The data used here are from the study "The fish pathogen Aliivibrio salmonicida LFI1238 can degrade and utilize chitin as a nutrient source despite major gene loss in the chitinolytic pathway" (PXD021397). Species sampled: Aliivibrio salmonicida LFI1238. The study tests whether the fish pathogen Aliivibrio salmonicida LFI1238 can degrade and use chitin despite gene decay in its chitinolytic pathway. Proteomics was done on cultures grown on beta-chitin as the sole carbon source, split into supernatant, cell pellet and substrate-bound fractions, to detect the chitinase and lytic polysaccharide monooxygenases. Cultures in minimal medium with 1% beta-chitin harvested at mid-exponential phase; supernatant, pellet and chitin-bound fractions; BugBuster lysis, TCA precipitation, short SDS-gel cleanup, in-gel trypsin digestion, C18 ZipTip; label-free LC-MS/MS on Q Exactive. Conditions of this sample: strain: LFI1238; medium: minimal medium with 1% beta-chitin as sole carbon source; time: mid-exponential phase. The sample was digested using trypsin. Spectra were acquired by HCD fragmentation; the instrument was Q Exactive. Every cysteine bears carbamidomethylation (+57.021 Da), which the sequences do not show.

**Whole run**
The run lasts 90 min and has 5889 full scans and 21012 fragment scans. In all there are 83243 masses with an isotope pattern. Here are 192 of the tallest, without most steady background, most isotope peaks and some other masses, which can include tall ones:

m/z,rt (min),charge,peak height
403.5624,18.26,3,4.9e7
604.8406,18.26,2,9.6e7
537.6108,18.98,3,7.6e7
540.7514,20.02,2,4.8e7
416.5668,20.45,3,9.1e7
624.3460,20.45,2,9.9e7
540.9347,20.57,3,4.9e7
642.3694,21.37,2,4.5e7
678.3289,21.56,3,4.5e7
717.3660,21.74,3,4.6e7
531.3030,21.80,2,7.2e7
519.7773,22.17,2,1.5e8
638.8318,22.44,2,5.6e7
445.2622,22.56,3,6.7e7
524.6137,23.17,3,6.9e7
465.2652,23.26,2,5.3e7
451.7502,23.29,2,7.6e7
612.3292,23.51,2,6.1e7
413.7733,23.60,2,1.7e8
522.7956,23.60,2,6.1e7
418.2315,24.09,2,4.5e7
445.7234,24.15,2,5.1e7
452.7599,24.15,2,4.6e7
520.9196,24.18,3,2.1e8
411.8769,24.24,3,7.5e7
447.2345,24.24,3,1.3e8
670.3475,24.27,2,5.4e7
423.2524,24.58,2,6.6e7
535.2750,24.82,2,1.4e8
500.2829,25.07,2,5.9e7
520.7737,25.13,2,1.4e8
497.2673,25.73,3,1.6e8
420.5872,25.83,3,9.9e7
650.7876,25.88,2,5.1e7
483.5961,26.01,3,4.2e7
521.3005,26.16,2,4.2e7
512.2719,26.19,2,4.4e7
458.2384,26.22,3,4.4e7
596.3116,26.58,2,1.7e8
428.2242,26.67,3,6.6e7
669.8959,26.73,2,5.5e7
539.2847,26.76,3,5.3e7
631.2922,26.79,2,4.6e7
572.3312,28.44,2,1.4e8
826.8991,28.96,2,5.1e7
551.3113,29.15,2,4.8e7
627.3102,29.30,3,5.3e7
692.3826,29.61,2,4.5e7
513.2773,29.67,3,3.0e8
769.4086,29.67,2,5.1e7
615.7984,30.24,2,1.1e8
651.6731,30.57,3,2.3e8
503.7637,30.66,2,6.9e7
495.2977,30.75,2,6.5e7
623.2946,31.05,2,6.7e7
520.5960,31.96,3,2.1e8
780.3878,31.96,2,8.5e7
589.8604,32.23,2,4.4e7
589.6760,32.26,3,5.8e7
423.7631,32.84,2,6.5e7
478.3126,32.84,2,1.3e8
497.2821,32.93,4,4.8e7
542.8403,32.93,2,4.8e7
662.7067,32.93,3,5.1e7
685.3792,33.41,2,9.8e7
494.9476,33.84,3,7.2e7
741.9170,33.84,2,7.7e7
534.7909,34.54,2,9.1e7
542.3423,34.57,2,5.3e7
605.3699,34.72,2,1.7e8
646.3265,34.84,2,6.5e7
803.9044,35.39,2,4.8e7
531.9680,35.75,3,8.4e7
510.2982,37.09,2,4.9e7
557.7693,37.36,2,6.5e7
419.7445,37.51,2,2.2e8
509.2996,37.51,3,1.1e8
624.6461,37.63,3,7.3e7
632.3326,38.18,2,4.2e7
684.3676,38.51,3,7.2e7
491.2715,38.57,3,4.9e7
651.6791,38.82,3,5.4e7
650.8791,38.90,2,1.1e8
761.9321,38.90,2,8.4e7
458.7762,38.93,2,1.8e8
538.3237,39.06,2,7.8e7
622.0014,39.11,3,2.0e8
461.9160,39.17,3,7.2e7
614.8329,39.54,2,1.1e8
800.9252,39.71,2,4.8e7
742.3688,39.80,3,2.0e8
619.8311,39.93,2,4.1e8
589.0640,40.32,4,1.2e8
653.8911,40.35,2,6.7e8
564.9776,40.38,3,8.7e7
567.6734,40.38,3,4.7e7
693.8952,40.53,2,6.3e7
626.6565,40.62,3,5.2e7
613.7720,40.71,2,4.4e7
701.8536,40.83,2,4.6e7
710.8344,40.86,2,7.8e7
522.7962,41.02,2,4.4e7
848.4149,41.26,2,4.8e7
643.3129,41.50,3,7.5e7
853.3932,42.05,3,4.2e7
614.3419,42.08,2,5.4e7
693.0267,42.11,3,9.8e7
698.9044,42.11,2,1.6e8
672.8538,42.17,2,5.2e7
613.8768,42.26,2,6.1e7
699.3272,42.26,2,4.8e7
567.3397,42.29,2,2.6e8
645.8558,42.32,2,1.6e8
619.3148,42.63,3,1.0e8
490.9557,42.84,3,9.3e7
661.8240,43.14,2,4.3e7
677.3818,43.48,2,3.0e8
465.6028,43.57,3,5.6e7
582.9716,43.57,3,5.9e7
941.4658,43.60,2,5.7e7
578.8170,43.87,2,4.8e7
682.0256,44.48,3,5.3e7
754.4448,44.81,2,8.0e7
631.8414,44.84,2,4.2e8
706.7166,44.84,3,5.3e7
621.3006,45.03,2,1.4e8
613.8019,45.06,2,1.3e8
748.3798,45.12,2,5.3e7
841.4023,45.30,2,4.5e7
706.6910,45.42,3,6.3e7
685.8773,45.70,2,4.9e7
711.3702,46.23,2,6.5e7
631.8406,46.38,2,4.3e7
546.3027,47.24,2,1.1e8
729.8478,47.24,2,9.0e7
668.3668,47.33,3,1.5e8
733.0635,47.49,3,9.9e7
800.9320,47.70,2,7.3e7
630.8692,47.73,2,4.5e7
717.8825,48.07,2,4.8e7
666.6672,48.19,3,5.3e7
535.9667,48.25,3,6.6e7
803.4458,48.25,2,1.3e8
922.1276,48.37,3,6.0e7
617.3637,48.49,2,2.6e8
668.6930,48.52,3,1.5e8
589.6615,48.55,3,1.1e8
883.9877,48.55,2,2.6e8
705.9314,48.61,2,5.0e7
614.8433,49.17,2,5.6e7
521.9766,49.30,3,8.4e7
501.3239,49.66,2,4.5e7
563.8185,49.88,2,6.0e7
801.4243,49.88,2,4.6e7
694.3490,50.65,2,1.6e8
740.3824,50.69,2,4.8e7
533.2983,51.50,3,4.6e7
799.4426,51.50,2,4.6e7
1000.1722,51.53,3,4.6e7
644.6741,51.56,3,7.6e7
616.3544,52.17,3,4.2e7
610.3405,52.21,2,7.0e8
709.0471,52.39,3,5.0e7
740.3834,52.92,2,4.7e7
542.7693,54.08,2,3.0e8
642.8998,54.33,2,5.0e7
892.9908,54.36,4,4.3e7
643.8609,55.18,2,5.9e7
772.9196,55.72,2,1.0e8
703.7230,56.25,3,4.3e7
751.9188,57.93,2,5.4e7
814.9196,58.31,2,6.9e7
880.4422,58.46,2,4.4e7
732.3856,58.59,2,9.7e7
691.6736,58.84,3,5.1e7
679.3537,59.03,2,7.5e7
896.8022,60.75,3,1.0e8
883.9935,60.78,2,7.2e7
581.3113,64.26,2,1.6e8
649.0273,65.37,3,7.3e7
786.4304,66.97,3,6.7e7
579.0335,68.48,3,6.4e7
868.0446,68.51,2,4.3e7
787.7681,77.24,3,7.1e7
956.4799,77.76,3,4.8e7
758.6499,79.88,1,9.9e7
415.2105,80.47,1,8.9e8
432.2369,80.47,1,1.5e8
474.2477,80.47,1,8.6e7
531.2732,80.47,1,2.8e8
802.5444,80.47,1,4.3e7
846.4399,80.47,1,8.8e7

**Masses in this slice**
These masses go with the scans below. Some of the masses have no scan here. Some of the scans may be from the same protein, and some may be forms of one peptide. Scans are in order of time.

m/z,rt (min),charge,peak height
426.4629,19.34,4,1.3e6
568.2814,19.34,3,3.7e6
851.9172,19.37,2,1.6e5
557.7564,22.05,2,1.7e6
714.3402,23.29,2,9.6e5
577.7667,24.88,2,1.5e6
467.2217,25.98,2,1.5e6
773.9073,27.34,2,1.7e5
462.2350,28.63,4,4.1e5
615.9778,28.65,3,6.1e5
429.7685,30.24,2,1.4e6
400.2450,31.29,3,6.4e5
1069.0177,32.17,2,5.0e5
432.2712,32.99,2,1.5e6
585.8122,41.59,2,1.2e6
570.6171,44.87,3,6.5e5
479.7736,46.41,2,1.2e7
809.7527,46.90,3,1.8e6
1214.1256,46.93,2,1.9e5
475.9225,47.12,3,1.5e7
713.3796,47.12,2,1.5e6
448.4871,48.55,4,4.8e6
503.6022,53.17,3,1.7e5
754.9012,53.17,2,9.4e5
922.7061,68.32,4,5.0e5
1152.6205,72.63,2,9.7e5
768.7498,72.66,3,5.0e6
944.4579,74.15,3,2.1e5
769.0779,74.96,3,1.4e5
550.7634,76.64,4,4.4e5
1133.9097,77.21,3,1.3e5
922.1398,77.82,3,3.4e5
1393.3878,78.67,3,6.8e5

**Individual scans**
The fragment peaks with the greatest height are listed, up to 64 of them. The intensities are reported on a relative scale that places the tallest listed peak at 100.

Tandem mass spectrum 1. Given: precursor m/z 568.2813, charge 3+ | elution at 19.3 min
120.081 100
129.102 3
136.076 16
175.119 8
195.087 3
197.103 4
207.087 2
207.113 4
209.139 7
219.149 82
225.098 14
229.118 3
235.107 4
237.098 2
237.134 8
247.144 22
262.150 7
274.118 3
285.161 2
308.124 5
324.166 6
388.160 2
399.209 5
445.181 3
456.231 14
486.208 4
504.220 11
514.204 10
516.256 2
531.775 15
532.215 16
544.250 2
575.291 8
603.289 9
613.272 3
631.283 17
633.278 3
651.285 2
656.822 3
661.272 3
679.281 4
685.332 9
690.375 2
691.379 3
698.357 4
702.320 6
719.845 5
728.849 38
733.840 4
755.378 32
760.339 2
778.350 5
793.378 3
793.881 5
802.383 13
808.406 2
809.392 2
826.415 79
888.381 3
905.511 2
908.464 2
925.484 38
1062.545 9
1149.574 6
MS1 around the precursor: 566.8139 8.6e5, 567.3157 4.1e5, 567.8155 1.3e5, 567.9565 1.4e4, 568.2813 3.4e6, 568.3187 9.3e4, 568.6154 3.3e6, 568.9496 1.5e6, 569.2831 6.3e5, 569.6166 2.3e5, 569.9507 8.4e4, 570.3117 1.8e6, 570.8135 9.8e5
Labelled peaks:
120.081 → immonium F
136.076 → immonium Y
175.119 → y1+
195.087 → GH internal
197.103 → SH-CO internal
207.087 → SH-H2O internal
207.113 → FS-CO internal
209.139 → HV-CO internal
219.149 → a2+
225.098 → SH internal
235.107 → FS internal
237.134 → HV internal
247.144 → b2+
262.150 → y2+
285.161 → y5++
308.124 → SGY internal
324.166 → SHV internal
388.160 → YSH internal
399.209 → y3+
445.181 → GYSH internal
456.231 → y4+
531.775 → y10++
575.291 → y11++
656.822 → y12++
685.332 → y13++
698.357 → y6+
719.845 → y14-H2O++
728.849 → y14++
755.378 → y7+
760.339 → b7-H2O+
778.350 → b7+
793.378 → y15-H2O++
793.881 → y15-H2O++ M+1
802.383 → y15++
808.406 → y8-H2O+
809.392 → y8-NH3+
826.415 → y8+
908.464 → y9-NH3+
925.484 → y9+
1062.545 → y10+
1149.574 → y11+
Rank 1: VFSGYSHVAGELGHSR
Posterior probability: 99%

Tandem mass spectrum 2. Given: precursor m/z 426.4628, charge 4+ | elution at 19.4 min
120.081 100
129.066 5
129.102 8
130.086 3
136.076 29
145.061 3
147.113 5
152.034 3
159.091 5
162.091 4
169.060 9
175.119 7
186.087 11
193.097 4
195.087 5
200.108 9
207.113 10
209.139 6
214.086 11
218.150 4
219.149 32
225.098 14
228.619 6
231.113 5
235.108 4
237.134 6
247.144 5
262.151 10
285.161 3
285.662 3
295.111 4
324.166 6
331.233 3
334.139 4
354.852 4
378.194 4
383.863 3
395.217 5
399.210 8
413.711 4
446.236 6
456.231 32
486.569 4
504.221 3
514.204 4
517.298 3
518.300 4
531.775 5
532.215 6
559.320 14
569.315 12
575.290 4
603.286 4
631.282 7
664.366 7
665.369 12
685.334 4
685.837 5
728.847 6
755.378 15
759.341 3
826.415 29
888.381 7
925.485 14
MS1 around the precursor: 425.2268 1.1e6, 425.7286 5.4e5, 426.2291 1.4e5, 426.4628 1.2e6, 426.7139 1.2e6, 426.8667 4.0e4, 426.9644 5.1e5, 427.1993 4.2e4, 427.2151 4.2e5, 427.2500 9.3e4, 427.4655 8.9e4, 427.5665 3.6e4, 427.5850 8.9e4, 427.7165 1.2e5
Same neutral mass as scan 1, in a different charge state and at about the same time. The peaks in common include that scan's y5++, y7+, y8+, y9+, y10++, y11++, y13++ and y14++.
Labelled peaks:
120.081 → immonium F
129.066 → AG internal
136.076 → immonium Y
145.061 → SG internal
175.119 → y1+
195.087 → GH internal
200.108 → y3++
207.113 → FS-CO internal
209.139 → HV-CO internal
219.149 → a2+
225.098 → SH internal
228.619 → y4++
235.108 → FS internal
237.134 → HV internal
247.144 → b2+
262.151 → y2+
285.161 → y5++
324.166 → SHV internal
354.852 → y10+++
378.194 → y7++
383.863 → y11+++
399.210 → y3+
413.711 → y8++
456.231 → y4+
531.775 → y10++
569.315 → y5+
575.290 → y11++
685.334 → y13++
685.837 → y13++ M+1
728.847 → y14++
755.378 → y7+
826.415 → y8+
925.485 → y9+
Rank 1: VFSGYSHVAGELGHSR
Posterior probability: 99%

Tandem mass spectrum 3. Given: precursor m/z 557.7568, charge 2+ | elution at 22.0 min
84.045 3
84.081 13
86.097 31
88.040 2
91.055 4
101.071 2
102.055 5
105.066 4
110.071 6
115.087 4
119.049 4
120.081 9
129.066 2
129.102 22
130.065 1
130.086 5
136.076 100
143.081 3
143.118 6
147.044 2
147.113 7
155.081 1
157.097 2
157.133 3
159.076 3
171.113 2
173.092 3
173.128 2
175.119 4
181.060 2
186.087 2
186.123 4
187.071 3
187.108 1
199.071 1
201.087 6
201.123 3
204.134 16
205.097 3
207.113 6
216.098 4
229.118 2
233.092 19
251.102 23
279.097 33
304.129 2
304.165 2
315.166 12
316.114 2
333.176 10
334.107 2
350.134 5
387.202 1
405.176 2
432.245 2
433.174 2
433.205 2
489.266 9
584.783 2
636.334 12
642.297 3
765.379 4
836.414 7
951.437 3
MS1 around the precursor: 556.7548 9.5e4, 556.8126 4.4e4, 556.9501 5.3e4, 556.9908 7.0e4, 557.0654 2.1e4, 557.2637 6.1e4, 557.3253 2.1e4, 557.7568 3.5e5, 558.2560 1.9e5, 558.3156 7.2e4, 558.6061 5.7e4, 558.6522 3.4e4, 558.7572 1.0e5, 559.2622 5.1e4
Labelled peaks:
84.045 → immonium E-H2O
84.081 → immonium K-NH3
88.040 → immonium D
102.055 → immonium E
120.081 → immonium F
129.102 → y1-H2O+
130.086 → y1-NH3+
136.076 → immonium Y
147.113 → y1+
157.097 → GV internal
159.076 → DA-CO internal
173.092 → AE-CO internal
186.123 → y2-H2O+
187.071 → DA internal
187.108 → y2-NH3+
201.087 → AE internal
201.123 → VE-CO internal
204.134 → y2+
205.097 → FG internal
229.118 → VE internal
251.102 → a2+
279.097 → b2+
304.165 → FGV internal
315.166 → y3-H2O+
316.114 → DAE internal
333.176 → y3+
350.134 → b3+
405.176 → AEFG internal
432.245 → y4+
433.205 → EFGV internal
489.266 → y5+
636.334 → y6+
765.379 → y7+
836.414 → y8+
951.437 → y9+
Rank 1: YDAEFGVEGK
Posterior probability: 99%

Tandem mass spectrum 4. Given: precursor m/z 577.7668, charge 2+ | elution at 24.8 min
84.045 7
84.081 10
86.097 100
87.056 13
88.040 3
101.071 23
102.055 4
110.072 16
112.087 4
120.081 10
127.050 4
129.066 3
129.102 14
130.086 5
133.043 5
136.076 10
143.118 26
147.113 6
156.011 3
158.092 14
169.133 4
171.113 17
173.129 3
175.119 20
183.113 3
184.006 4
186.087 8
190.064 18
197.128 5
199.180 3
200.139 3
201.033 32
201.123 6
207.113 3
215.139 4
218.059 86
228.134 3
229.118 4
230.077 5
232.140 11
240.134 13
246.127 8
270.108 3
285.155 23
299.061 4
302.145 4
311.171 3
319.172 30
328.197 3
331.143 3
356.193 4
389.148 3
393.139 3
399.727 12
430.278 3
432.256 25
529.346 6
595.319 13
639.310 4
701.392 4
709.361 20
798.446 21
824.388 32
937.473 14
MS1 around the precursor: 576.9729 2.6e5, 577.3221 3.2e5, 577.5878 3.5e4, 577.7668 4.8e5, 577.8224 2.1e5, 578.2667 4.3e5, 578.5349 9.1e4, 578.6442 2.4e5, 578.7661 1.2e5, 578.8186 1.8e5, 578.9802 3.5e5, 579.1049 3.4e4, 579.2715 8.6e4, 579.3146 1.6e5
Labelled peaks:
86.097 → immonium L/I
87.056 → immonium N
88.040 → immonium D
112.087 → immonium R-NH3
133.043 → immonium C(cam)
136.076 → immonium Y
158.092 → y1-NH3+
173.129 → LS-CO internal
175.119 → y1+
183.113 → LS-H2O internal
190.064 → a2+
201.123 → LS internal
218.059 → b2+
229.118 → ID internal
230.077 → DN internal
232.140 → y2+
302.145 → y3-NH3+
319.172 → y3+
331.143 → b3+
389.148 → CID internal
393.139 → DNY internal
432.256 → y4+
595.319 → y5+
709.361 → y6+
824.388 → y7+
937.473 → y8+
Rank 1: GCIDNYLSGR
Posterior probability: 99%
Likely also present: GINAPGDVALAR (2+), giving b2+ 171.113, b3+ 285.155, b4+ 356.193, y4+ 430.278, y5+ 529.346, y7+ 701.392, y8+ 798.446

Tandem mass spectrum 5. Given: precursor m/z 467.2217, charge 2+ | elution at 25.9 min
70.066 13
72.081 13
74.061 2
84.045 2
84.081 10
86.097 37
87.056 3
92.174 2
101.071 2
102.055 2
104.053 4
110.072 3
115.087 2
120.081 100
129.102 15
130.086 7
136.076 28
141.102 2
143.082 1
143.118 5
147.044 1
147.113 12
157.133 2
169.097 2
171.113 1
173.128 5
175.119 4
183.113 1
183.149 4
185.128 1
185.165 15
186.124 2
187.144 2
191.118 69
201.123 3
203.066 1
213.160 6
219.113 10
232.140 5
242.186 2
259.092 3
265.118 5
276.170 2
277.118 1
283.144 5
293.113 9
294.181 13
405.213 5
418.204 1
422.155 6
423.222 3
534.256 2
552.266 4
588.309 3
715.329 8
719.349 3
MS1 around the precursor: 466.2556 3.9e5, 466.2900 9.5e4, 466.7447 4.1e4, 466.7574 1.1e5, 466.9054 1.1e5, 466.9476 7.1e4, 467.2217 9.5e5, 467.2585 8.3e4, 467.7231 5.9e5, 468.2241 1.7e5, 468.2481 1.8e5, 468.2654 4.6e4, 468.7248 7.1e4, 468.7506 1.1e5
Labelled peaks:
84.045 → immonium E-H2O
84.081 → immonium K-NH3
102.055 → immonium E
120.081 → immonium F
129.102 → y1-H2O+
130.086 → y1-NH3+
136.076 → immonium Y
147.113 → y1+
191.118 → a2+
219.113 → b2+
259.092 → EE internal
265.118 → YE-CO internal
276.170 → y2-H2O+
277.118 → EF internal
293.113 → YE internal
294.181 → y2+
405.213 → y3-H2O+
422.155 → YEE internal
423.222 → y3+
534.256 → y4-H2O+
552.266 → y4+
715.329 → y5+
Rank 1: AFYEEFK
Posterior probability: 99%

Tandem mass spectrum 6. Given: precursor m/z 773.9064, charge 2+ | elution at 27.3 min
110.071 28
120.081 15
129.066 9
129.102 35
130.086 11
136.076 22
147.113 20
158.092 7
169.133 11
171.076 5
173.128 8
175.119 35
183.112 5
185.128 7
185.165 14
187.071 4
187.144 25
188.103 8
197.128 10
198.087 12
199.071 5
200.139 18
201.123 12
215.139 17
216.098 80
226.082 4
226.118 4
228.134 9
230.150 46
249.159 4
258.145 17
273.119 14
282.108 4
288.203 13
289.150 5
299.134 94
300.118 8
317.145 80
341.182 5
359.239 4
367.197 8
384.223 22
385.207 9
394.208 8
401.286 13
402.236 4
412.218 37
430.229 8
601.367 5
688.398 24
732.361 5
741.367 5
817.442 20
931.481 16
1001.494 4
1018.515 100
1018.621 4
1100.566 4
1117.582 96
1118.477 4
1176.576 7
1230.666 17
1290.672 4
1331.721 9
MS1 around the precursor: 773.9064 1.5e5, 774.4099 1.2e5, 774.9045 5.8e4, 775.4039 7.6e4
Labelled peaks:
158.092 → y1-NH3+
175.119 → y1+
187.144 → TI-CO internal
188.103 → a2+
197.128 → TI-H2O internal
198.087 → b2-H2O+
199.071 → b2-NH3+
215.139 → TI internal
216.098 → b2+
288.203 → y2+
289.150 → a3+
299.134 → b3-H2O+
300.118 → b3-NH3+
317.145 → b3+
401.286 → y3+
402.236 → a4+
412.218 → b4-H2O+
430.229 → b4+
601.367 → y5+
688.398 → y6+
817.442 → y7+
931.481 → y8+
1001.494 → y9-NH3+
1018.515 → y9+
1100.566 → y10-NH3+
1117.582 → y10+
1230.666 → y11+
1331.721 → y12+
Rank 1: TNTIVSNESAEIIR
Posterior probability: 99%

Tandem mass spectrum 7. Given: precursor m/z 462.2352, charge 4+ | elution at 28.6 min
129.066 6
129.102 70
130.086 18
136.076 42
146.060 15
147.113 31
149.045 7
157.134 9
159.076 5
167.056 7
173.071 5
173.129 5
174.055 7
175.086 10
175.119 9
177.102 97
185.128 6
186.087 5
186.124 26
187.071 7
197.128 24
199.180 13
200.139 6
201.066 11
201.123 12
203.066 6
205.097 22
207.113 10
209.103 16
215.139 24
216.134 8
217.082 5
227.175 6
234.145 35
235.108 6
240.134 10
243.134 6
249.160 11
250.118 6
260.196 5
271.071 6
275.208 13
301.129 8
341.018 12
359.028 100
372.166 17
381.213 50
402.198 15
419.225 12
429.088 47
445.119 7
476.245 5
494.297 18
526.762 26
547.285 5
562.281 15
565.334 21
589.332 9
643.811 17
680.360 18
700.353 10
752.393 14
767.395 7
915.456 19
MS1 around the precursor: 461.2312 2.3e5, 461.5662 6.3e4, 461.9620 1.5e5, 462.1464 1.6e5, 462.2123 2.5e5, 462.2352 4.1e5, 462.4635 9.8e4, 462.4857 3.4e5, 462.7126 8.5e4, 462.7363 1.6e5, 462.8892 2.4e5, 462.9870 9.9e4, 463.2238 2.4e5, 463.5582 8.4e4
Labelled peaks:
129.102 → y1-H2O+
130.086 → y1-NH3+
136.076 → immonium Y
147.113 → y1+
177.102 → a2+
205.097 → b2+
275.208 → y2+
372.166 → YAH internal
526.762 → y8++
562.281 → y9++
589.332 → y5+
643.811 → y10++
700.353 → y11++
752.393 → y6+
915.456 → y7+
Rank 1: GFELLYAHYYGQEKK
Posterior probability: 99%

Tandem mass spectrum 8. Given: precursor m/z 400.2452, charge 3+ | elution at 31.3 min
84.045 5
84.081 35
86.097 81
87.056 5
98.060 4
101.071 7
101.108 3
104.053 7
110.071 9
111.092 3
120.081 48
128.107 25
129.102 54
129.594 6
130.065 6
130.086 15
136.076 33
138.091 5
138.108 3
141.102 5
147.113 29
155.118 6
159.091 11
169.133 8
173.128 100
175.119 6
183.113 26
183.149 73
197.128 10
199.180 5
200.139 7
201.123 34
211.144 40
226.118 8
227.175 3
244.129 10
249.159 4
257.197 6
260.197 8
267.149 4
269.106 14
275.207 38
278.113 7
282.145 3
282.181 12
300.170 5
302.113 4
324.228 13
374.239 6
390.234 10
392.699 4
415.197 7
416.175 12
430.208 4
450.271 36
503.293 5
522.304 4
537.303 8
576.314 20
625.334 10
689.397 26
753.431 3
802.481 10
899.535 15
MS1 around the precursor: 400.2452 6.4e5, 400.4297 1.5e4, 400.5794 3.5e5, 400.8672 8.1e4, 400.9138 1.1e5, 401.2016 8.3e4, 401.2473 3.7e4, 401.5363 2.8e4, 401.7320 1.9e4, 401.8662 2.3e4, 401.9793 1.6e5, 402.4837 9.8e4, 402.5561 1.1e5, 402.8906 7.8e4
Labelled peaks:
84.081 → immonium K-NH3
86.097 → immonium L/I
101.108 → immonium K
129.102 → y1-H2O+
129.594 → y2-NH3++
130.086 → y1-NH3+
138.108 → y2++
147.113 → y1+
159.091 → immonium W
169.133 → VP-CO internal
173.128 → a2+
183.113 → b2-H2O+
183.149 → PI-CO internal
197.128 → VP internal
199.180 → IL-CO internal
201.123 → b2+
211.144 → PI internal
227.175 → IL internal
244.129 → DK internal
257.197 → y2-H2O+
275.207 → y2+
282.181 → b3-H2O+
300.170 → LW internal
302.113 → WD internal
324.228 → PIL internal
390.234 → y3+
415.197 → LWD internal
430.208 → WDK internal
450.271 → y7++
576.314 → y4+
625.334 → PILWD internal
689.397 → y5+
753.431 → PILWDK internal
802.481 → y6+
899.535 → y7+
Rank 1: VTVPILWDKK
Posterior probability: 99%

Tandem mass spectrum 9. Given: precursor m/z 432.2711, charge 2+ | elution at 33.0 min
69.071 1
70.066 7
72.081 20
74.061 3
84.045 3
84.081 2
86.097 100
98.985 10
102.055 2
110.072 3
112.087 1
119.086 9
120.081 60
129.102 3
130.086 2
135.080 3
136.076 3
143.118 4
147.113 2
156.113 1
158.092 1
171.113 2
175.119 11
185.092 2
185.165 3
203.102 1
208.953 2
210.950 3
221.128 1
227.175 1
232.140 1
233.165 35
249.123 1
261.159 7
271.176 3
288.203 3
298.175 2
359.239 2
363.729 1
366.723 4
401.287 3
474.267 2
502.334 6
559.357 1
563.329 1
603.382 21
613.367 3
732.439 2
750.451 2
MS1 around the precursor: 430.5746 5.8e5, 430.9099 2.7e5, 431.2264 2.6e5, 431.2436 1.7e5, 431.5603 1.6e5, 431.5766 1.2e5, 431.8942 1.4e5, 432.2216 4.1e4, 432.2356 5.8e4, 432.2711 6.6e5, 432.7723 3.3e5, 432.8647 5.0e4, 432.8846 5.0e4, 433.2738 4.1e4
Labelled peaks:
74.061 → immonium T
86.097 → immonium L/I
112.087 → immonium R-NH3
120.081 → immonium F
158.092 → y1-NH3+
175.119 → y1+
185.092 → TT-H2O internal
203.102 → TT internal
221.128 → FT-CO internal
227.175 → LI internal
233.165 → a2+
249.123 → FT internal
261.159 → b2+
271.176 → y2-NH3+
288.203 → y2+
366.723 → y6-H2O++
401.287 → y3+
502.334 → y4+
603.382 → y5+
732.439 → y6-H2O+
750.451 → y6+
Rank 1: LFTTLIR
Posterior probability: 99%

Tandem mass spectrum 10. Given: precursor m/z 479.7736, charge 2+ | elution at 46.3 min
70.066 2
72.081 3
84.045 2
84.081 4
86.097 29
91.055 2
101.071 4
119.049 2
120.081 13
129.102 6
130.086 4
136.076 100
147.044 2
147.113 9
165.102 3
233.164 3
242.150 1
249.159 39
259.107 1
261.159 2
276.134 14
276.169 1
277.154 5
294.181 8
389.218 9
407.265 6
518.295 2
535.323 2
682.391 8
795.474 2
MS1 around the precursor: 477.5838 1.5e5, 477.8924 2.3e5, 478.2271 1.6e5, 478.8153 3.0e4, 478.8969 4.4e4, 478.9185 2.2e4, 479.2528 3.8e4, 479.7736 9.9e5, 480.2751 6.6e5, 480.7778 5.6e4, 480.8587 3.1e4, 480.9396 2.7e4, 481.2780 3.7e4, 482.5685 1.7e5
Labelled peaks:
84.045 → immonium Q-NH3
84.081 → immonium K-NH3
86.097 → immonium L/I
101.071 → immonium Q
120.081 → immonium F
129.102 → y1-H2O+
130.086 → y1-NH3+
136.076 → immonium Y
147.113 → y1+
233.164 → LF-CO internal
242.150 → QL internal
249.159 → a2+
261.159 → LF internal
276.134 → FQ internal
276.169 → y2-H2O+
277.154 → b2+
294.181 → y2+
389.218 → LFQ internal
407.265 → y3+
518.295 → y4-NH3+
535.323 → y4+
682.391 → y5+
795.474 → y6+
Rank 1: YLFQLFK
Posterior probability: 99%

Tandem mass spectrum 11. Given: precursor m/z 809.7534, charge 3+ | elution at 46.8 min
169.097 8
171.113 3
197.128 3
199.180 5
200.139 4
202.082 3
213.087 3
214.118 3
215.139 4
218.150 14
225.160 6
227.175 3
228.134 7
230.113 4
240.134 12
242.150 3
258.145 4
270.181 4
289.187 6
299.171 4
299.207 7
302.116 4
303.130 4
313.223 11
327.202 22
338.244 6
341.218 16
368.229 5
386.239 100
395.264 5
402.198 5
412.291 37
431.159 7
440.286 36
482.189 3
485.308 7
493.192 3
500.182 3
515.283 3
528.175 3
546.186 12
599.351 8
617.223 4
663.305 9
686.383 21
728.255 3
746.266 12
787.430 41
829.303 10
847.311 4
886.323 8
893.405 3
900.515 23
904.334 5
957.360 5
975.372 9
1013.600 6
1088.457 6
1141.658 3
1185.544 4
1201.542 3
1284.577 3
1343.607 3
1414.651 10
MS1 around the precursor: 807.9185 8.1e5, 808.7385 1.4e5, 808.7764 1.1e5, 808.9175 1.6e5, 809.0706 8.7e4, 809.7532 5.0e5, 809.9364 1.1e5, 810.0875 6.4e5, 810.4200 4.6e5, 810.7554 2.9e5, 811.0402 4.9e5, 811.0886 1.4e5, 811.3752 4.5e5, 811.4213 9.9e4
Labelled peaks:
169.097 → PA internal
171.113 → GL internal
197.128 → VP internal
199.180 → LL-CO internal
200.139 → y2-H2O+
202.082 → SN internal
214.118 → NV internal
215.139 → LT internal
218.150 → y2+
227.175 → LL internal
228.134 → GLG internal
230.113 → TGA internal
240.134 → PAA internal
242.150 → GAL internal
270.181 → b3+
289.187 → y3+
299.207 → a4+
302.116 → PGM[Oxidation] internal
303.130 → TSN internal
327.202 → b4+
341.218 → GLGI internal
368.229 → y4-H2O+
386.239 → y4+
402.198 → TSNV internal
412.291 → a5+
431.159 → PGM[Oxidation]E internal
440.286 → b5+
485.308 → y5+
546.186 → PGM[Oxidation]ED internal
599.351 → y6+
617.223 → PGM[Oxidation]EDA internal
686.383 → y7+
787.430 → y8+
900.515 → y9+
1013.600 → y10+
1141.658 → y12+
1185.544 → b12+
1343.607 → b14+
1414.651 → b15+
Rank 1: VGLGIPGM[Oxidation]EDAETGALLTSNVPAAK
Posterior probability: 99%

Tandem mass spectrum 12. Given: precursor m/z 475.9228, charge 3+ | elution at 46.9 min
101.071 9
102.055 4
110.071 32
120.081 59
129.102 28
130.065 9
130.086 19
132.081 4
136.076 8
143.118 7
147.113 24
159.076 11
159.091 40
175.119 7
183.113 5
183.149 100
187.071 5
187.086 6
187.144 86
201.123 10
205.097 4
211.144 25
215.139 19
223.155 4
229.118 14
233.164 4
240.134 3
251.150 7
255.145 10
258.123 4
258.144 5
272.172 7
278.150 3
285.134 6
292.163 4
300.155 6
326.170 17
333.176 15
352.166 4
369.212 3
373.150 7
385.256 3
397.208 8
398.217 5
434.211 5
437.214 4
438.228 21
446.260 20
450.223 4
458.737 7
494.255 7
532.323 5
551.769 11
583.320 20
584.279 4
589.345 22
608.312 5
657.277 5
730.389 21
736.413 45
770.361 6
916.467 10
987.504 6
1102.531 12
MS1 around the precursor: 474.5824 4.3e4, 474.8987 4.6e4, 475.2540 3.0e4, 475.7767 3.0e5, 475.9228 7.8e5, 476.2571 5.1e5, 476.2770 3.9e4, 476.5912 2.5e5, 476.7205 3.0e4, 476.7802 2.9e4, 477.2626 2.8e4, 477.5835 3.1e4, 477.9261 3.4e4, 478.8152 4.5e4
Labelled peaks:
102.055 → immonium E
110.071 → immonium H
120.081 → immonium F
129.102 → y1-H2O+
130.086 → y1-NH3+
147.113 → y1+
159.076 → DA-CO internal
159.091 → immonium W
183.149 → a2+
187.071 → DA internal
201.123 → ID-CO internal
211.144 → b2+
223.155 → HL-CO internal
229.118 → ID internal
251.150 → HL internal
258.123 → AW internal
258.144 → y2-H2O+
285.134 → FH internal
292.163 → y5++
300.155 → IDA internal
326.170 → PID internal
333.176 → y3+
373.150 → DAW internal
397.208 → PIDA internal
398.217 → FHL internal
437.214 → HLGE internal
438.228 → y11+++
446.260 → y4+
450.223 → y7-NH3++
458.737 → y7++
494.255 → y8++
551.769 → y9++
583.320 → y5+
608.312 → y10++
730.389 → y6+
916.467 → y7+
987.504 → y8+
1102.531 → y9+
Rank 1: LPIDAWFHLGEK
Posterior probability: 99%
Likely also present: TLFGFLPR (2+), giving y1+ 175.119, b2+ 215.139, y2+ 272.172, y3+ 385.256, y4+ 532.323, y5+ 589.345, y6+ 736.413

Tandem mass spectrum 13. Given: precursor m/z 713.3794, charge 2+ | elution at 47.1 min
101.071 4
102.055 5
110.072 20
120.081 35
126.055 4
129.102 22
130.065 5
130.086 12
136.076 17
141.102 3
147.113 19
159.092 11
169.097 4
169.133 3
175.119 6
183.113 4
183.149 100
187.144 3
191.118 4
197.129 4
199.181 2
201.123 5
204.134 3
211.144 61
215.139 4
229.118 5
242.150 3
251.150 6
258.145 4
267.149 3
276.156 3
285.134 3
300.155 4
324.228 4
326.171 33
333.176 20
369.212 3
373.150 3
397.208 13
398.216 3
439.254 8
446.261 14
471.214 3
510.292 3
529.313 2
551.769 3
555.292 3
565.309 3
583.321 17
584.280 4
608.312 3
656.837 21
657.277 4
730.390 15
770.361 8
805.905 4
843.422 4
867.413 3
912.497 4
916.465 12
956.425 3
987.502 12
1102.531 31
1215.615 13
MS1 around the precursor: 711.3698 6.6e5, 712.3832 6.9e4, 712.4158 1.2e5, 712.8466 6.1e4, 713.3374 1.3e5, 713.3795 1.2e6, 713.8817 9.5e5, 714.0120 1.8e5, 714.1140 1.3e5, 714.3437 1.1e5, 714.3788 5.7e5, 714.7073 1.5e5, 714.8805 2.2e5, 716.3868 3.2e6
The same neutral mass as scan 12, at another charge and at about the same time. Recurring here: that scan's y4+, y5+, y6+, y7+, y8+, y9+, y9++ and y10++.
Labelled peaks:
102.055 → immonium E
110.072 → immonium H
120.081 → immonium F
129.102 → y1-H2O+
130.086 → y1-NH3+
147.113 → y1+
159.092 → immonium W
183.149 → a2+
201.123 → ID-CO internal
211.144 → b2+
229.118 → ID internal
251.150 → HL internal
258.145 → y2-H2O+
276.156 → y2+
285.134 → FH internal
300.155 → IDA internal
324.228 → b3+
326.171 → PID internal
333.176 → y3+
373.150 → DAW internal
397.208 → PIDA internal
398.216 → FHL internal
439.254 → b4+
446.261 → y4+
471.214 → WFH internal
510.292 → b5+
551.769 → y9++
565.309 → y5-H2O+
583.321 → y5+
608.312 → y10++
656.837 → y11++
730.390 → y6+
916.465 → y7+
987.502 → y8+
1102.531 → y9+
1215.615 → y10+
Rank 1: LPIDAWFHLGEK
Posterior probability: 99%

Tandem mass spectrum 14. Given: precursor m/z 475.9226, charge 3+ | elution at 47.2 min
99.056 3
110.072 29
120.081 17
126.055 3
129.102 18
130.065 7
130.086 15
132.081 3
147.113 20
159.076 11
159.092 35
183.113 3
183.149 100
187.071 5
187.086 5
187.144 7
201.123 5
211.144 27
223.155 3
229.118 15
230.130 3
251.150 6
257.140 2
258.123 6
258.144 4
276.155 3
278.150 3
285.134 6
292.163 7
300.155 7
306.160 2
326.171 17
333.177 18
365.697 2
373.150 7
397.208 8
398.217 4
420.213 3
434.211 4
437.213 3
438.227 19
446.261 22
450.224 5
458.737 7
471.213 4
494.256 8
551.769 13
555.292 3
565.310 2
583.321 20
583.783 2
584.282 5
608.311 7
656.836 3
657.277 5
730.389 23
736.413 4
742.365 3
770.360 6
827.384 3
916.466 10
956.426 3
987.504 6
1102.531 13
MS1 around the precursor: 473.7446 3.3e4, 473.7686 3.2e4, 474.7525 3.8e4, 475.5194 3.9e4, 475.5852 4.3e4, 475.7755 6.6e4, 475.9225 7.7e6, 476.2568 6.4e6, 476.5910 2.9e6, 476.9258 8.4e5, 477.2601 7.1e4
The same precursor as scan 12 and at about the same time. Recurring here: scan 12's y7+, y7++, y8+, y8++, y9+, y9++, y10++ and y11+++.
Labelled peaks:
110.072 → immonium H
120.081 → immonium F
129.102 → y1-H2O+
130.086 → y1-NH3+
147.113 → y1+
159.076 → DA-CO internal
159.092 → immonium W
183.149 → a2+
187.071 → DA internal
201.123 → ID-CO internal
211.144 → b2+
223.155 → HL-CO internal
229.118 → ID internal
230.130 → AW-CO internal
251.150 → HL internal
257.140 → FH-CO internal
258.123 → AW internal
258.144 → y2-H2O+
276.155 → y2+
285.134 → FH internal
292.163 → y5++
300.155 → IDA internal
326.171 → PID internal
333.177 → y3+
365.697 → y6++
373.150 → DAW internal
397.208 → PIDA internal
398.217 → FHL internal
437.213 → HLGE internal
438.227 → y11+++
446.261 → y4+
450.224 → y7-NH3++
458.737 → y7++
471.213 → WFH internal
494.256 → y8++
551.769 → y9++
565.310 → y5-H2O+
583.321 → y5+
608.311 → y10++
656.836 → y11++
730.389 → y6+
916.466 → y7+
987.504 → y8+
1102.531 → y9+
Rank 1: LPIDAWFHLGEK
Posterior probability: 99%

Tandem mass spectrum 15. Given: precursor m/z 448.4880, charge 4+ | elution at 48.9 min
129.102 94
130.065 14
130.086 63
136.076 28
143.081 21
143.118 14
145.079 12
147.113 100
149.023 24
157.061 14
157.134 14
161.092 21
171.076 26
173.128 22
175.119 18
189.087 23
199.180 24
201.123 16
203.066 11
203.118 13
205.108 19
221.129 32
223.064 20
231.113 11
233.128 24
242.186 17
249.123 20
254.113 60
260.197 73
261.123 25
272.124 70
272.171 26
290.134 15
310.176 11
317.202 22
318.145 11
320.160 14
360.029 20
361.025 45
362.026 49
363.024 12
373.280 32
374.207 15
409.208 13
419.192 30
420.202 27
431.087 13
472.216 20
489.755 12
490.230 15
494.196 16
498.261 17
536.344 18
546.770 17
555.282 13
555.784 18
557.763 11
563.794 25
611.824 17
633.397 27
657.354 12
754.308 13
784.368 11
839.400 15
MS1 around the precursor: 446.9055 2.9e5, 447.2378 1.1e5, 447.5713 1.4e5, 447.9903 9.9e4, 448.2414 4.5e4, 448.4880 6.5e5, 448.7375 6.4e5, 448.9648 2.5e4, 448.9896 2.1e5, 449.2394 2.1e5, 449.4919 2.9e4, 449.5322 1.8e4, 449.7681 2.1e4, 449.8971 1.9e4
Labelled peaks: none made
Rank 1: unknown

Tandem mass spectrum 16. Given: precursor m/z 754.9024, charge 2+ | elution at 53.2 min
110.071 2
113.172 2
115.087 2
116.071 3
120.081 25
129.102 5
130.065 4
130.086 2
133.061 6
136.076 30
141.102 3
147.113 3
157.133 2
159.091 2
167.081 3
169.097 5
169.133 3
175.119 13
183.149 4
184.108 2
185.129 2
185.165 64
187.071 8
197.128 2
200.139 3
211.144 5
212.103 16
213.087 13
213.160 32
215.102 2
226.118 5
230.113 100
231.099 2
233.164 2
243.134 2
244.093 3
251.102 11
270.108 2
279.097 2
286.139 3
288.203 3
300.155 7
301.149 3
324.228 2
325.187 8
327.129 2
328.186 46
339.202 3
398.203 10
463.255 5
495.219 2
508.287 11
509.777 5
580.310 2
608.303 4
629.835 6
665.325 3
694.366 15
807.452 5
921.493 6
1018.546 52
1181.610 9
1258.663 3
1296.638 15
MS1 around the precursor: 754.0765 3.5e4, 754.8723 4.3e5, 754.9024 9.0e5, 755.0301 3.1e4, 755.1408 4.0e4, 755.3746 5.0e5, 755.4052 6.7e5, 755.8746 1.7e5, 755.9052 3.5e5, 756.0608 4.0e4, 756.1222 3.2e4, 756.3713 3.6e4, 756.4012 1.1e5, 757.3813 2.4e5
Labelled peaks:
136.076 → immonium Y
159.091 → immonium W
175.119 → y1+
184.108 → PN-CO internal
185.165 → a2+
212.103 → PN internal
213.160 → b2+
215.102 → VD internal
251.102 → DY-CO internal
279.097 → DY internal
288.203 → y2+
325.187 → PNI internal
328.186 → b3+
508.287 → y4+
509.777 → y8++
694.366 → y5+
807.452 → y6+
921.493 → y7+
1018.546 → y8+
1181.610 → y9+
1296.638 → y10+
Rank 1: IVDYPNIWGYLR
Posterior probability: 99%

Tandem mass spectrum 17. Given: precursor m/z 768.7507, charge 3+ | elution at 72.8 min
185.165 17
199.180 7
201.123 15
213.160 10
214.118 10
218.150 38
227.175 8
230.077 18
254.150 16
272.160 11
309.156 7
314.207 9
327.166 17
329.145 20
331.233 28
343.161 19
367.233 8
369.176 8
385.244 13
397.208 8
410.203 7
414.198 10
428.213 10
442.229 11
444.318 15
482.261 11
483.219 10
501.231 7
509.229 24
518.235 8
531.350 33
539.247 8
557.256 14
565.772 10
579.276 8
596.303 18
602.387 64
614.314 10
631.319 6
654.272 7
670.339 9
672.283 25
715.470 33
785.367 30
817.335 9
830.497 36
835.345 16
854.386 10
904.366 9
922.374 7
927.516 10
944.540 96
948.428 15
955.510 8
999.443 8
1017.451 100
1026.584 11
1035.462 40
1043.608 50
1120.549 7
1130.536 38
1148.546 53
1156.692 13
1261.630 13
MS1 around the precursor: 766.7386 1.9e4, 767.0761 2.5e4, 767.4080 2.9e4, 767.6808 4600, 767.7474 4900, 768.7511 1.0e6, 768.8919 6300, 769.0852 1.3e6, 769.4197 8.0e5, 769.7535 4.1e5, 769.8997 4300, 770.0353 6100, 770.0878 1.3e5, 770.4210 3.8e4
Labelled peaks:
185.165 → LV-CO internal
199.180 → LL-CO internal
201.123 → y2-NH3+
213.160 → LV internal
214.118 → VN internal
218.150 → y2+
227.175 → LL internal
230.077 → ND internal
254.150 → IAS-H2O internal
272.160 → IAS internal
309.156 → PTQ-H2O internal
314.207 → y3-NH3+
327.166 → PTQ internal
329.145 → VND internal
331.233 → y3+
343.161 → NDI internal
385.244 → IASL internal
414.198 → NDIA internal
428.213 → PTQT internal
442.229 → LVND internal
444.318 → y4+
531.350 → y5+
557.256 → PTQTE internal
602.387 → y6+
670.339 → b6+
672.283 → PTQTED internal
715.470 → y7+
785.367 → b7+
830.497 → y8+
927.516 → y9-NH3+
944.540 → y9+
948.428 → b8+
1017.451 → b9-H2O+
1026.584 → y10-NH3+
1035.462 → b9+
1043.608 → y10+
1120.549 → a10+
1130.536 → b10-H2O+
1148.546 → b10+
1156.692 → y11+
1261.630 → b11+
Rank 1: IPTQTEDYSLLVNDIASLIAK
Posterior probability: 99%

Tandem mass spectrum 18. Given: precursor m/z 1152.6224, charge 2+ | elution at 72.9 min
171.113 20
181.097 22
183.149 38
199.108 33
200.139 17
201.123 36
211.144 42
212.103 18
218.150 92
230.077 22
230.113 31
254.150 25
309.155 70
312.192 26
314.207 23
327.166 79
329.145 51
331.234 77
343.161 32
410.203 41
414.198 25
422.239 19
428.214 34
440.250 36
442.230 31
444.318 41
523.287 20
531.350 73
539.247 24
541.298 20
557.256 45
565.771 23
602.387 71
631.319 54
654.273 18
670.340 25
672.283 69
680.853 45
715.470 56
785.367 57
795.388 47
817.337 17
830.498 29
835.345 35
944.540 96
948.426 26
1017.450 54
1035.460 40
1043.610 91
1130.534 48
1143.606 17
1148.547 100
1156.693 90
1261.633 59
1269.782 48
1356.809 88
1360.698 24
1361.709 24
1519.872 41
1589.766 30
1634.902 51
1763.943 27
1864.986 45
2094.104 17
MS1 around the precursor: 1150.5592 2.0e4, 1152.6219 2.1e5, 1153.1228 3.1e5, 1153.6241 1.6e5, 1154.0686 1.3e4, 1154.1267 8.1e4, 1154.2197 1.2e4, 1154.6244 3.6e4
Same neutral mass as scan 17, at another charge and at about the same time. Shared peaks include scan 17's y4+, y5+, y6+, y7+, y8+, y9+, y10+ and y11+.
Labelled peaks:
171.113 → PT-CO internal
181.097 → PT-H2O internal
183.149 → a2+
199.108 → PT internal
200.139 → y2-H2O+
201.123 → y2-NH3+
211.144 → b2+
212.103 → TQ-H2O internal
218.150 → y2+
230.077 → ND internal
230.113 → TQ internal
309.155 → PTQ-H2O internal
312.192 → b3+
314.207 → y3-NH3+
327.166 → PTQ internal
329.145 → VND internal
331.234 → y3+
343.161 → NDI internal
414.198 → NDIA internal
422.239 → b4-H2O+
428.214 → PTQT internal
440.250 → b4+
442.230 → LVND internal
444.318 → y4+
523.287 → b5-H2O+
531.350 → y5+
541.298 → b5+
557.256 → PTQTE internal
602.387 → y6+
670.340 → b6+
672.283 → PTQTED internal
715.470 → y7+
785.367 → b7+
830.498 → y8+
944.540 → y9+
948.426 → b8+
1017.450 → b9-H2O+
1035.460 → b9+
1043.610 → y10+
1130.534 → b10-H2O+
1143.606 → prec-H2O++
1148.547 → b10+
1156.693 → y11+
1261.633 → b11+
1269.782 → y12+
1356.809 → y13+
1360.698 → b12+
1361.709 → b12+ M+1
1519.872 → y14+
1589.766 → b14+
1634.902 → y15+
1763.943 → y16+
1864.986 → y17+
2094.104 → y19+
Rank 1: IPTQTEDYSLLVNDIASLIAK
Posterior probability: 95%

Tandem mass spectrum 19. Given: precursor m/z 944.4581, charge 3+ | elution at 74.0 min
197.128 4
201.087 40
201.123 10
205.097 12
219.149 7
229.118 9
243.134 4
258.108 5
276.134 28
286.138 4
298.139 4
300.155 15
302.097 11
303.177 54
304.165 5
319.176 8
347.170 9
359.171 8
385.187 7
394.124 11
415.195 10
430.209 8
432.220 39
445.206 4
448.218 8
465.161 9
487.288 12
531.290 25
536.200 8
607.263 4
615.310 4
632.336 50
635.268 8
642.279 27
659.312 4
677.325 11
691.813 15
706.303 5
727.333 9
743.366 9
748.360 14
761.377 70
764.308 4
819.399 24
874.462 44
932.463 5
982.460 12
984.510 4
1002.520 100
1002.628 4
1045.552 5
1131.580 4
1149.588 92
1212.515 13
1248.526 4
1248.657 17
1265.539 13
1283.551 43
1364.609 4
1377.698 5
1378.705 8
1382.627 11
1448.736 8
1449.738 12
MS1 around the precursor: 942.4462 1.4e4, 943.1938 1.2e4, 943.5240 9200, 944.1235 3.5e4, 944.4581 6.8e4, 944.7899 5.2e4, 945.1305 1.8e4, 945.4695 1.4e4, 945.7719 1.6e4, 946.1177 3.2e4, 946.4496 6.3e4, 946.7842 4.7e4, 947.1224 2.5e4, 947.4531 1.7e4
Labelled peaks:
201.087 → AE internal
201.123 → TV internal
205.097 → GF internal
229.118 → EV internal
243.134 → LE internal
258.108 → EQ internal
276.134 → b3+
286.138 → DAV internal
300.155 → VAE internal
302.097 → DDA internal
303.177 → y2+
304.165 → VFG internal
319.176 → a4+
347.170 → b4+
394.124 → YDD internal
415.195 → y3-NH3+
430.209 → b5-H2O+
432.220 → y3+
448.218 → b5+
465.161 → AYDD internal
531.290 → y4+
615.310 → y5-NH3+
632.336 → y5+
659.312 → b7-H2O+
677.325 → b7+
743.366 → y6-H2O+
748.360 → b8+
761.377 → y6+
819.399 → b9+
874.462 → y7+
982.460 → b10+
984.510 → y9-H2O+
1002.520 → y9+
1131.580 → y10-H2O+
1149.588 → y10+
1212.515 → b12+
1248.657 → y11+
1265.539 → b13-H2O+
1283.551 → b13+
1364.609 → b14-H2O+
1377.698 → y12+
1378.705 → y12+ M+1
1382.627 → b14+
1448.736 → y13+
1449.738 → y13+ M+1
Rank 1: AGFATTQAAYDDAVAEVFGALETVEQR at M+1
Posterior probability: 99%

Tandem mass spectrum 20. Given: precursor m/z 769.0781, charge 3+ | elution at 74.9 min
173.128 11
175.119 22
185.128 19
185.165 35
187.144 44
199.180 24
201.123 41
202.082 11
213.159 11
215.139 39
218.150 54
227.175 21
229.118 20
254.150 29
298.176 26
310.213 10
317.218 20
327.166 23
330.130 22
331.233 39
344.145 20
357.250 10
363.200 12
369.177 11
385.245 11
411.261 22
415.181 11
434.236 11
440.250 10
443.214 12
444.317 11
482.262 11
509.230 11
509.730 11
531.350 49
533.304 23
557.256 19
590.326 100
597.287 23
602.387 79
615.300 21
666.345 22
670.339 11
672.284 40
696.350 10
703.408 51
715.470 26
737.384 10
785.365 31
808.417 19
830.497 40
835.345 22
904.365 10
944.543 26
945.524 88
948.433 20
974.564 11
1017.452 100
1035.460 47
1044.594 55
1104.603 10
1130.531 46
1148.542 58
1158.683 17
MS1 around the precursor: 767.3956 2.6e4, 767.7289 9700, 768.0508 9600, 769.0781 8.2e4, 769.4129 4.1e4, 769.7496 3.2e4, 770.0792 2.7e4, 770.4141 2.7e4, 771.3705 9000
Compared with scan 17, this peptide measures about 0.98 Da heavier. The peaks in common include that scan's b10+, y2+, y3+, y4+, y5+, y6+, y7+ and y8+. Shifted by that mass: that scan's y9+ to 945.524, y10+ to 1044.594.
Labelled peaks:
185.128 → IA internal
185.165 → LV-CO internal
199.180 → LL-CO internal
201.123 → y2-NH3+
213.159 → LV internal
218.150 → y2+
227.175 → LL internal
229.118 → DI internal
327.166 → PTQ internal
330.130 → VN[Deamidated]D internal
331.233 → y3+
344.145 → N[Deamidated]DI internal
385.245 → IASL internal
415.181 → N[Deamidated]DIA internal
440.250 → b4+
443.214 → LVN[Deamidated]D internal
444.317 → y4+
531.350 → y5+
557.256 → PTQTE internal
602.387 → y6+
670.339 → b6+
672.284 → PTQTED internal
715.470 → y7+
785.365 → b7+
830.497 → y8+
945.524 → y9+
948.433 → b8+
1017.452 → b9-H2O+
1035.460 → b9+
1044.594 → y10+
1130.531 → b10-H2O+
1148.542 → b10+
Rank 1: IPTQTEDYSLLVN[Deamidated]DIASLIAK
Posterior probability: 98%

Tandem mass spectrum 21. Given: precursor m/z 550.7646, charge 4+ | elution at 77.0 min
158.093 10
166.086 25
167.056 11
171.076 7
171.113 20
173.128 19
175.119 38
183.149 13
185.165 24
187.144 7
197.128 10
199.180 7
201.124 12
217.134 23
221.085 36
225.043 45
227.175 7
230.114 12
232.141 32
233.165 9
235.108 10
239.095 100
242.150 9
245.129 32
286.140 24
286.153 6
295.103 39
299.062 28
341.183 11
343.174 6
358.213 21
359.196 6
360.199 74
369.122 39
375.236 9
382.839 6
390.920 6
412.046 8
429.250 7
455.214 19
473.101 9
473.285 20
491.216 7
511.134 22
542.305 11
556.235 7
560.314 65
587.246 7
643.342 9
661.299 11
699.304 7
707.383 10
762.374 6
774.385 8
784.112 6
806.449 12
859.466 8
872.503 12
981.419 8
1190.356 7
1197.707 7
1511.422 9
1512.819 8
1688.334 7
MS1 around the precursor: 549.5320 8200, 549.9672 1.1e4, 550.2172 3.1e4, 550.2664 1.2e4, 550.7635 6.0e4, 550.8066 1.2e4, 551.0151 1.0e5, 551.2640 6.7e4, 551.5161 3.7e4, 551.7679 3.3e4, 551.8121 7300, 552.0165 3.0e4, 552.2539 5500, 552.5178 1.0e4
Labelled peaks: none made
Rank 1: unassigned

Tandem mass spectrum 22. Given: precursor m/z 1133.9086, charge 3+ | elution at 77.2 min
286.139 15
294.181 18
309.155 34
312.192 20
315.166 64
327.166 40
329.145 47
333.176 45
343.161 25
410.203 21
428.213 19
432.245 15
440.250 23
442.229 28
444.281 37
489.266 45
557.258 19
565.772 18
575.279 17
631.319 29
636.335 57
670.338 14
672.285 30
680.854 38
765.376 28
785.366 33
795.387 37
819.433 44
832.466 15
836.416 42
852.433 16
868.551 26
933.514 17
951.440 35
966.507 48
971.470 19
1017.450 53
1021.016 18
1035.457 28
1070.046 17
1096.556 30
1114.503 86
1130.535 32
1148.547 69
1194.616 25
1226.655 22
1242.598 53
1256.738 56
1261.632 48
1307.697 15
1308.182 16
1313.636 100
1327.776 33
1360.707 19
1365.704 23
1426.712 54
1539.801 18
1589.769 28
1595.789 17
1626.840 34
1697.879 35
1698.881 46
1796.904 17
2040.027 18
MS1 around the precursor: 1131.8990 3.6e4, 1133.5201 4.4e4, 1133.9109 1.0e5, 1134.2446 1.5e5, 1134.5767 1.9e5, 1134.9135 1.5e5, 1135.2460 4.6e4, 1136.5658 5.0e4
Compared with scan 17, the neutral mass is about 1095.47 Da heavier. The peaks in common include that scan's b6+, b7+, b9+, b10+ and b11+. Shifted by that mass: that scan's y2+ to 1313.636 (y12+ here), y3+ to 1426.712 (y13+ here), y4+ to 1539.801 (y14+ here), y5+ to 1626.840 (y15+ here), y6+ to 1697.879 (y16+ here).
Labelled peaks:
286.139 → GVE internal
294.181 → b3-H2O+
309.155 → PTQ-H2O internal
312.192 → b3+
315.166 → y3-H2O+
327.166 → PTQ internal
329.145 → VND internal
333.176 → y3+
343.161 → NDI internal
410.203 → y8-NH3++
428.213 → PTQT internal
432.245 → y4+
440.250 → b4+
442.229 → LVND internal
489.266 → y5+
557.258 → PTQTE internal
636.335 → y6+
670.338 → b6+
672.285 → PTQTED internal
765.376 → y7+
785.366 → b7+
836.416 → y8+
951.440 → y9+
1017.450 → b9-H2O+
1035.457 → b9+
1070.046 → y20++
1114.503 → y10+
1130.535 → b10-H2O+
1148.547 → b10+
1226.655 → y23++
1242.598 → y11+
1261.632 → b11+
1308.182 → y24++
1313.636 → y12+
1360.707 → b12+
1365.704 → y25++
1426.712 → y13+
1539.801 → y14+
1589.769 → b14+
1626.840 → y15+
1697.879 → y16+
1698.881 → y16+ M+1
2040.027 → y19+
Rank 1: IPTQTEDYSLLVNDIASLIAKYDAEFGVEGK
Posterior probability: 95%

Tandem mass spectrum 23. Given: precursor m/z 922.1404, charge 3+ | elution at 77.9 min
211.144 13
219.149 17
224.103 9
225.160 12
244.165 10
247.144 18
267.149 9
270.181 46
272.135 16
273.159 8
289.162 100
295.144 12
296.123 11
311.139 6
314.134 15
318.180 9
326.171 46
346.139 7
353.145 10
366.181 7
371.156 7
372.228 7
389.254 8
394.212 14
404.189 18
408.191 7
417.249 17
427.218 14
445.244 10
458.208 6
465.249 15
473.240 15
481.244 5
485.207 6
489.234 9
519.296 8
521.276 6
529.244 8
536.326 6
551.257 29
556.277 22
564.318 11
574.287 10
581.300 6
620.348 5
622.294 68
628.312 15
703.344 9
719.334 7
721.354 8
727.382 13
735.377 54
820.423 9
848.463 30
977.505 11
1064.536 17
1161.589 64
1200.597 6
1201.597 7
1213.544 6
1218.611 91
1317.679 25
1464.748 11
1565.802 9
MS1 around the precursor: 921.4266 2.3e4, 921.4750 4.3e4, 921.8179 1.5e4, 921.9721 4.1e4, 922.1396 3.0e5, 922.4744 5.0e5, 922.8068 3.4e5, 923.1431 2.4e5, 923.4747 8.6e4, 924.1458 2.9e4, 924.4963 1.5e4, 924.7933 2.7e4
Labelled peaks: none made
Rank 1: unknown

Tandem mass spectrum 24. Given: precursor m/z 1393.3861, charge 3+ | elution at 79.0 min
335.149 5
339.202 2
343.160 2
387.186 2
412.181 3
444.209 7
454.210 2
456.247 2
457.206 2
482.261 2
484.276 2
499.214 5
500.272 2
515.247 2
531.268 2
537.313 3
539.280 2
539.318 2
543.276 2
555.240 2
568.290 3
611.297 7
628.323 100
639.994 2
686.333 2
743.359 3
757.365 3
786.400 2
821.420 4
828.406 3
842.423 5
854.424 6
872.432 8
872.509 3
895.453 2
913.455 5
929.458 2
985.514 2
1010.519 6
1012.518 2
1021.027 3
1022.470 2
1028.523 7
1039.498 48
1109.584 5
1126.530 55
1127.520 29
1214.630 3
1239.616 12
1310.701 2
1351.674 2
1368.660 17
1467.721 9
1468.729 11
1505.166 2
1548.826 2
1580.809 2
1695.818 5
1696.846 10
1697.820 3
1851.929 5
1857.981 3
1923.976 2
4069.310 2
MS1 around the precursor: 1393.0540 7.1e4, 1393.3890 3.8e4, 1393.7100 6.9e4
Labelled peaks: none made
Rank 1: unidentified

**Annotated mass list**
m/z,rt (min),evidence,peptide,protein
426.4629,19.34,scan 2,VFSGYSHVAGELGHSR,nagK
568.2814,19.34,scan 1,VFSGYSHVAGELGHSR,nagK
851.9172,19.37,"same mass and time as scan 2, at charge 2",VFSGYSHVAGELGHSR,nagK
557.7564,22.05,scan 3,YDAEFGVEGK,nagK
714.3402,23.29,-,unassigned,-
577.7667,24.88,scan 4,GCIDNYLSGR,nagK
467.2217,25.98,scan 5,AFYEEFK,Sulfurtransferase (B6EMK4)
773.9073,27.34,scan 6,TNTIVSNESAEIIR,IMP dehydrogenase/GMP reductase (B6EJM2)
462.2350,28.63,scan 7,GFELLYAHYYGQEKK,nagK
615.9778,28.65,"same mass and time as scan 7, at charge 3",GFELLYAHYYGQEKK,nagK
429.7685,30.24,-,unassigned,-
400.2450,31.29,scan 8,VTVPILWDKK,IMP dehydrogenase/GMP reductase (B6EJM2)
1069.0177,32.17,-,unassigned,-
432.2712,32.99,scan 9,LFTTLIR,IMP dehydrogenase/GMP reductase (B6EJM2)
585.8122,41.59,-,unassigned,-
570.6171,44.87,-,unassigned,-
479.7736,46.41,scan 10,YLFQLFK,Sulfurtransferase (B6EMK4)
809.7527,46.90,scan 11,VGLGIPGM[Oxidation]EDAETGALLTSNVPAAK,nagK
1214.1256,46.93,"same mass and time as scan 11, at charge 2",VGLGIPGM[Oxidation]EDAETGALLTSNVPAAK,nagK
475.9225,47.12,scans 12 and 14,LPIDAWFHLGEK,nagK
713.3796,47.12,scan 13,LPIDAWFHLGEK,nagK
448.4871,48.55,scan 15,unassigned,-
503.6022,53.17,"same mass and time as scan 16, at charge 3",IVDYPNIWGYLR,IMP dehydrogenase/GMP reductase (B6EJM2)
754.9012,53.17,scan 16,IVDYPNIWGYLR,IMP dehydrogenase/GMP reductase (B6EJM2)
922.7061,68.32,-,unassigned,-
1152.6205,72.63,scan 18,IPTQTEDYSLLVNDIASLIAK,nagK
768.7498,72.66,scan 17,IPTQTEDYSLLVNDIASLIAK,nagK
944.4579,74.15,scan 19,AGFATTQAAYDDAVAEVFGALETVEQR at M+1,IMP dehydrogenase/GMP reductase (B6EJM2)
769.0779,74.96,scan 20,IPTQTEDYSLLVN[Deamidated]DIASLIAK,nagK
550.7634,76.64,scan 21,unassigned,-
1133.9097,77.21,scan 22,IPTQTEDYSLLVNDIASLIAKYDAEFGVEGK,nagK
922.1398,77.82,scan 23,unassigned,-
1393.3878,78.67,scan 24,unassigned,-

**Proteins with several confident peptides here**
- Scans 1, 2, 3, 4, 7, 11, 12, 13, 14, 17, 18, 20 and 22: 8 peptides of N-acetyl-D-glucosamine kinase (nagK, B6EKQ4). These scans cover residues 29-84, 144-171 and 183-207 of its 302 residues.
- Scans 5 and 10: 2 peptides of Sulfurtransferase (VSAL_I1705, B6EMK4). These scans cover residues 51-57 and 82-88 of its 108 residues.
- Scans 6, 8, 9, 16 and 19: 5 peptides of IMP dehydrogenase/GMP reductase (VSAL_I1201, B6EJM2). These scans cover residues 130-153, 196-222, 241-247 and 263-274 of its 323 residues.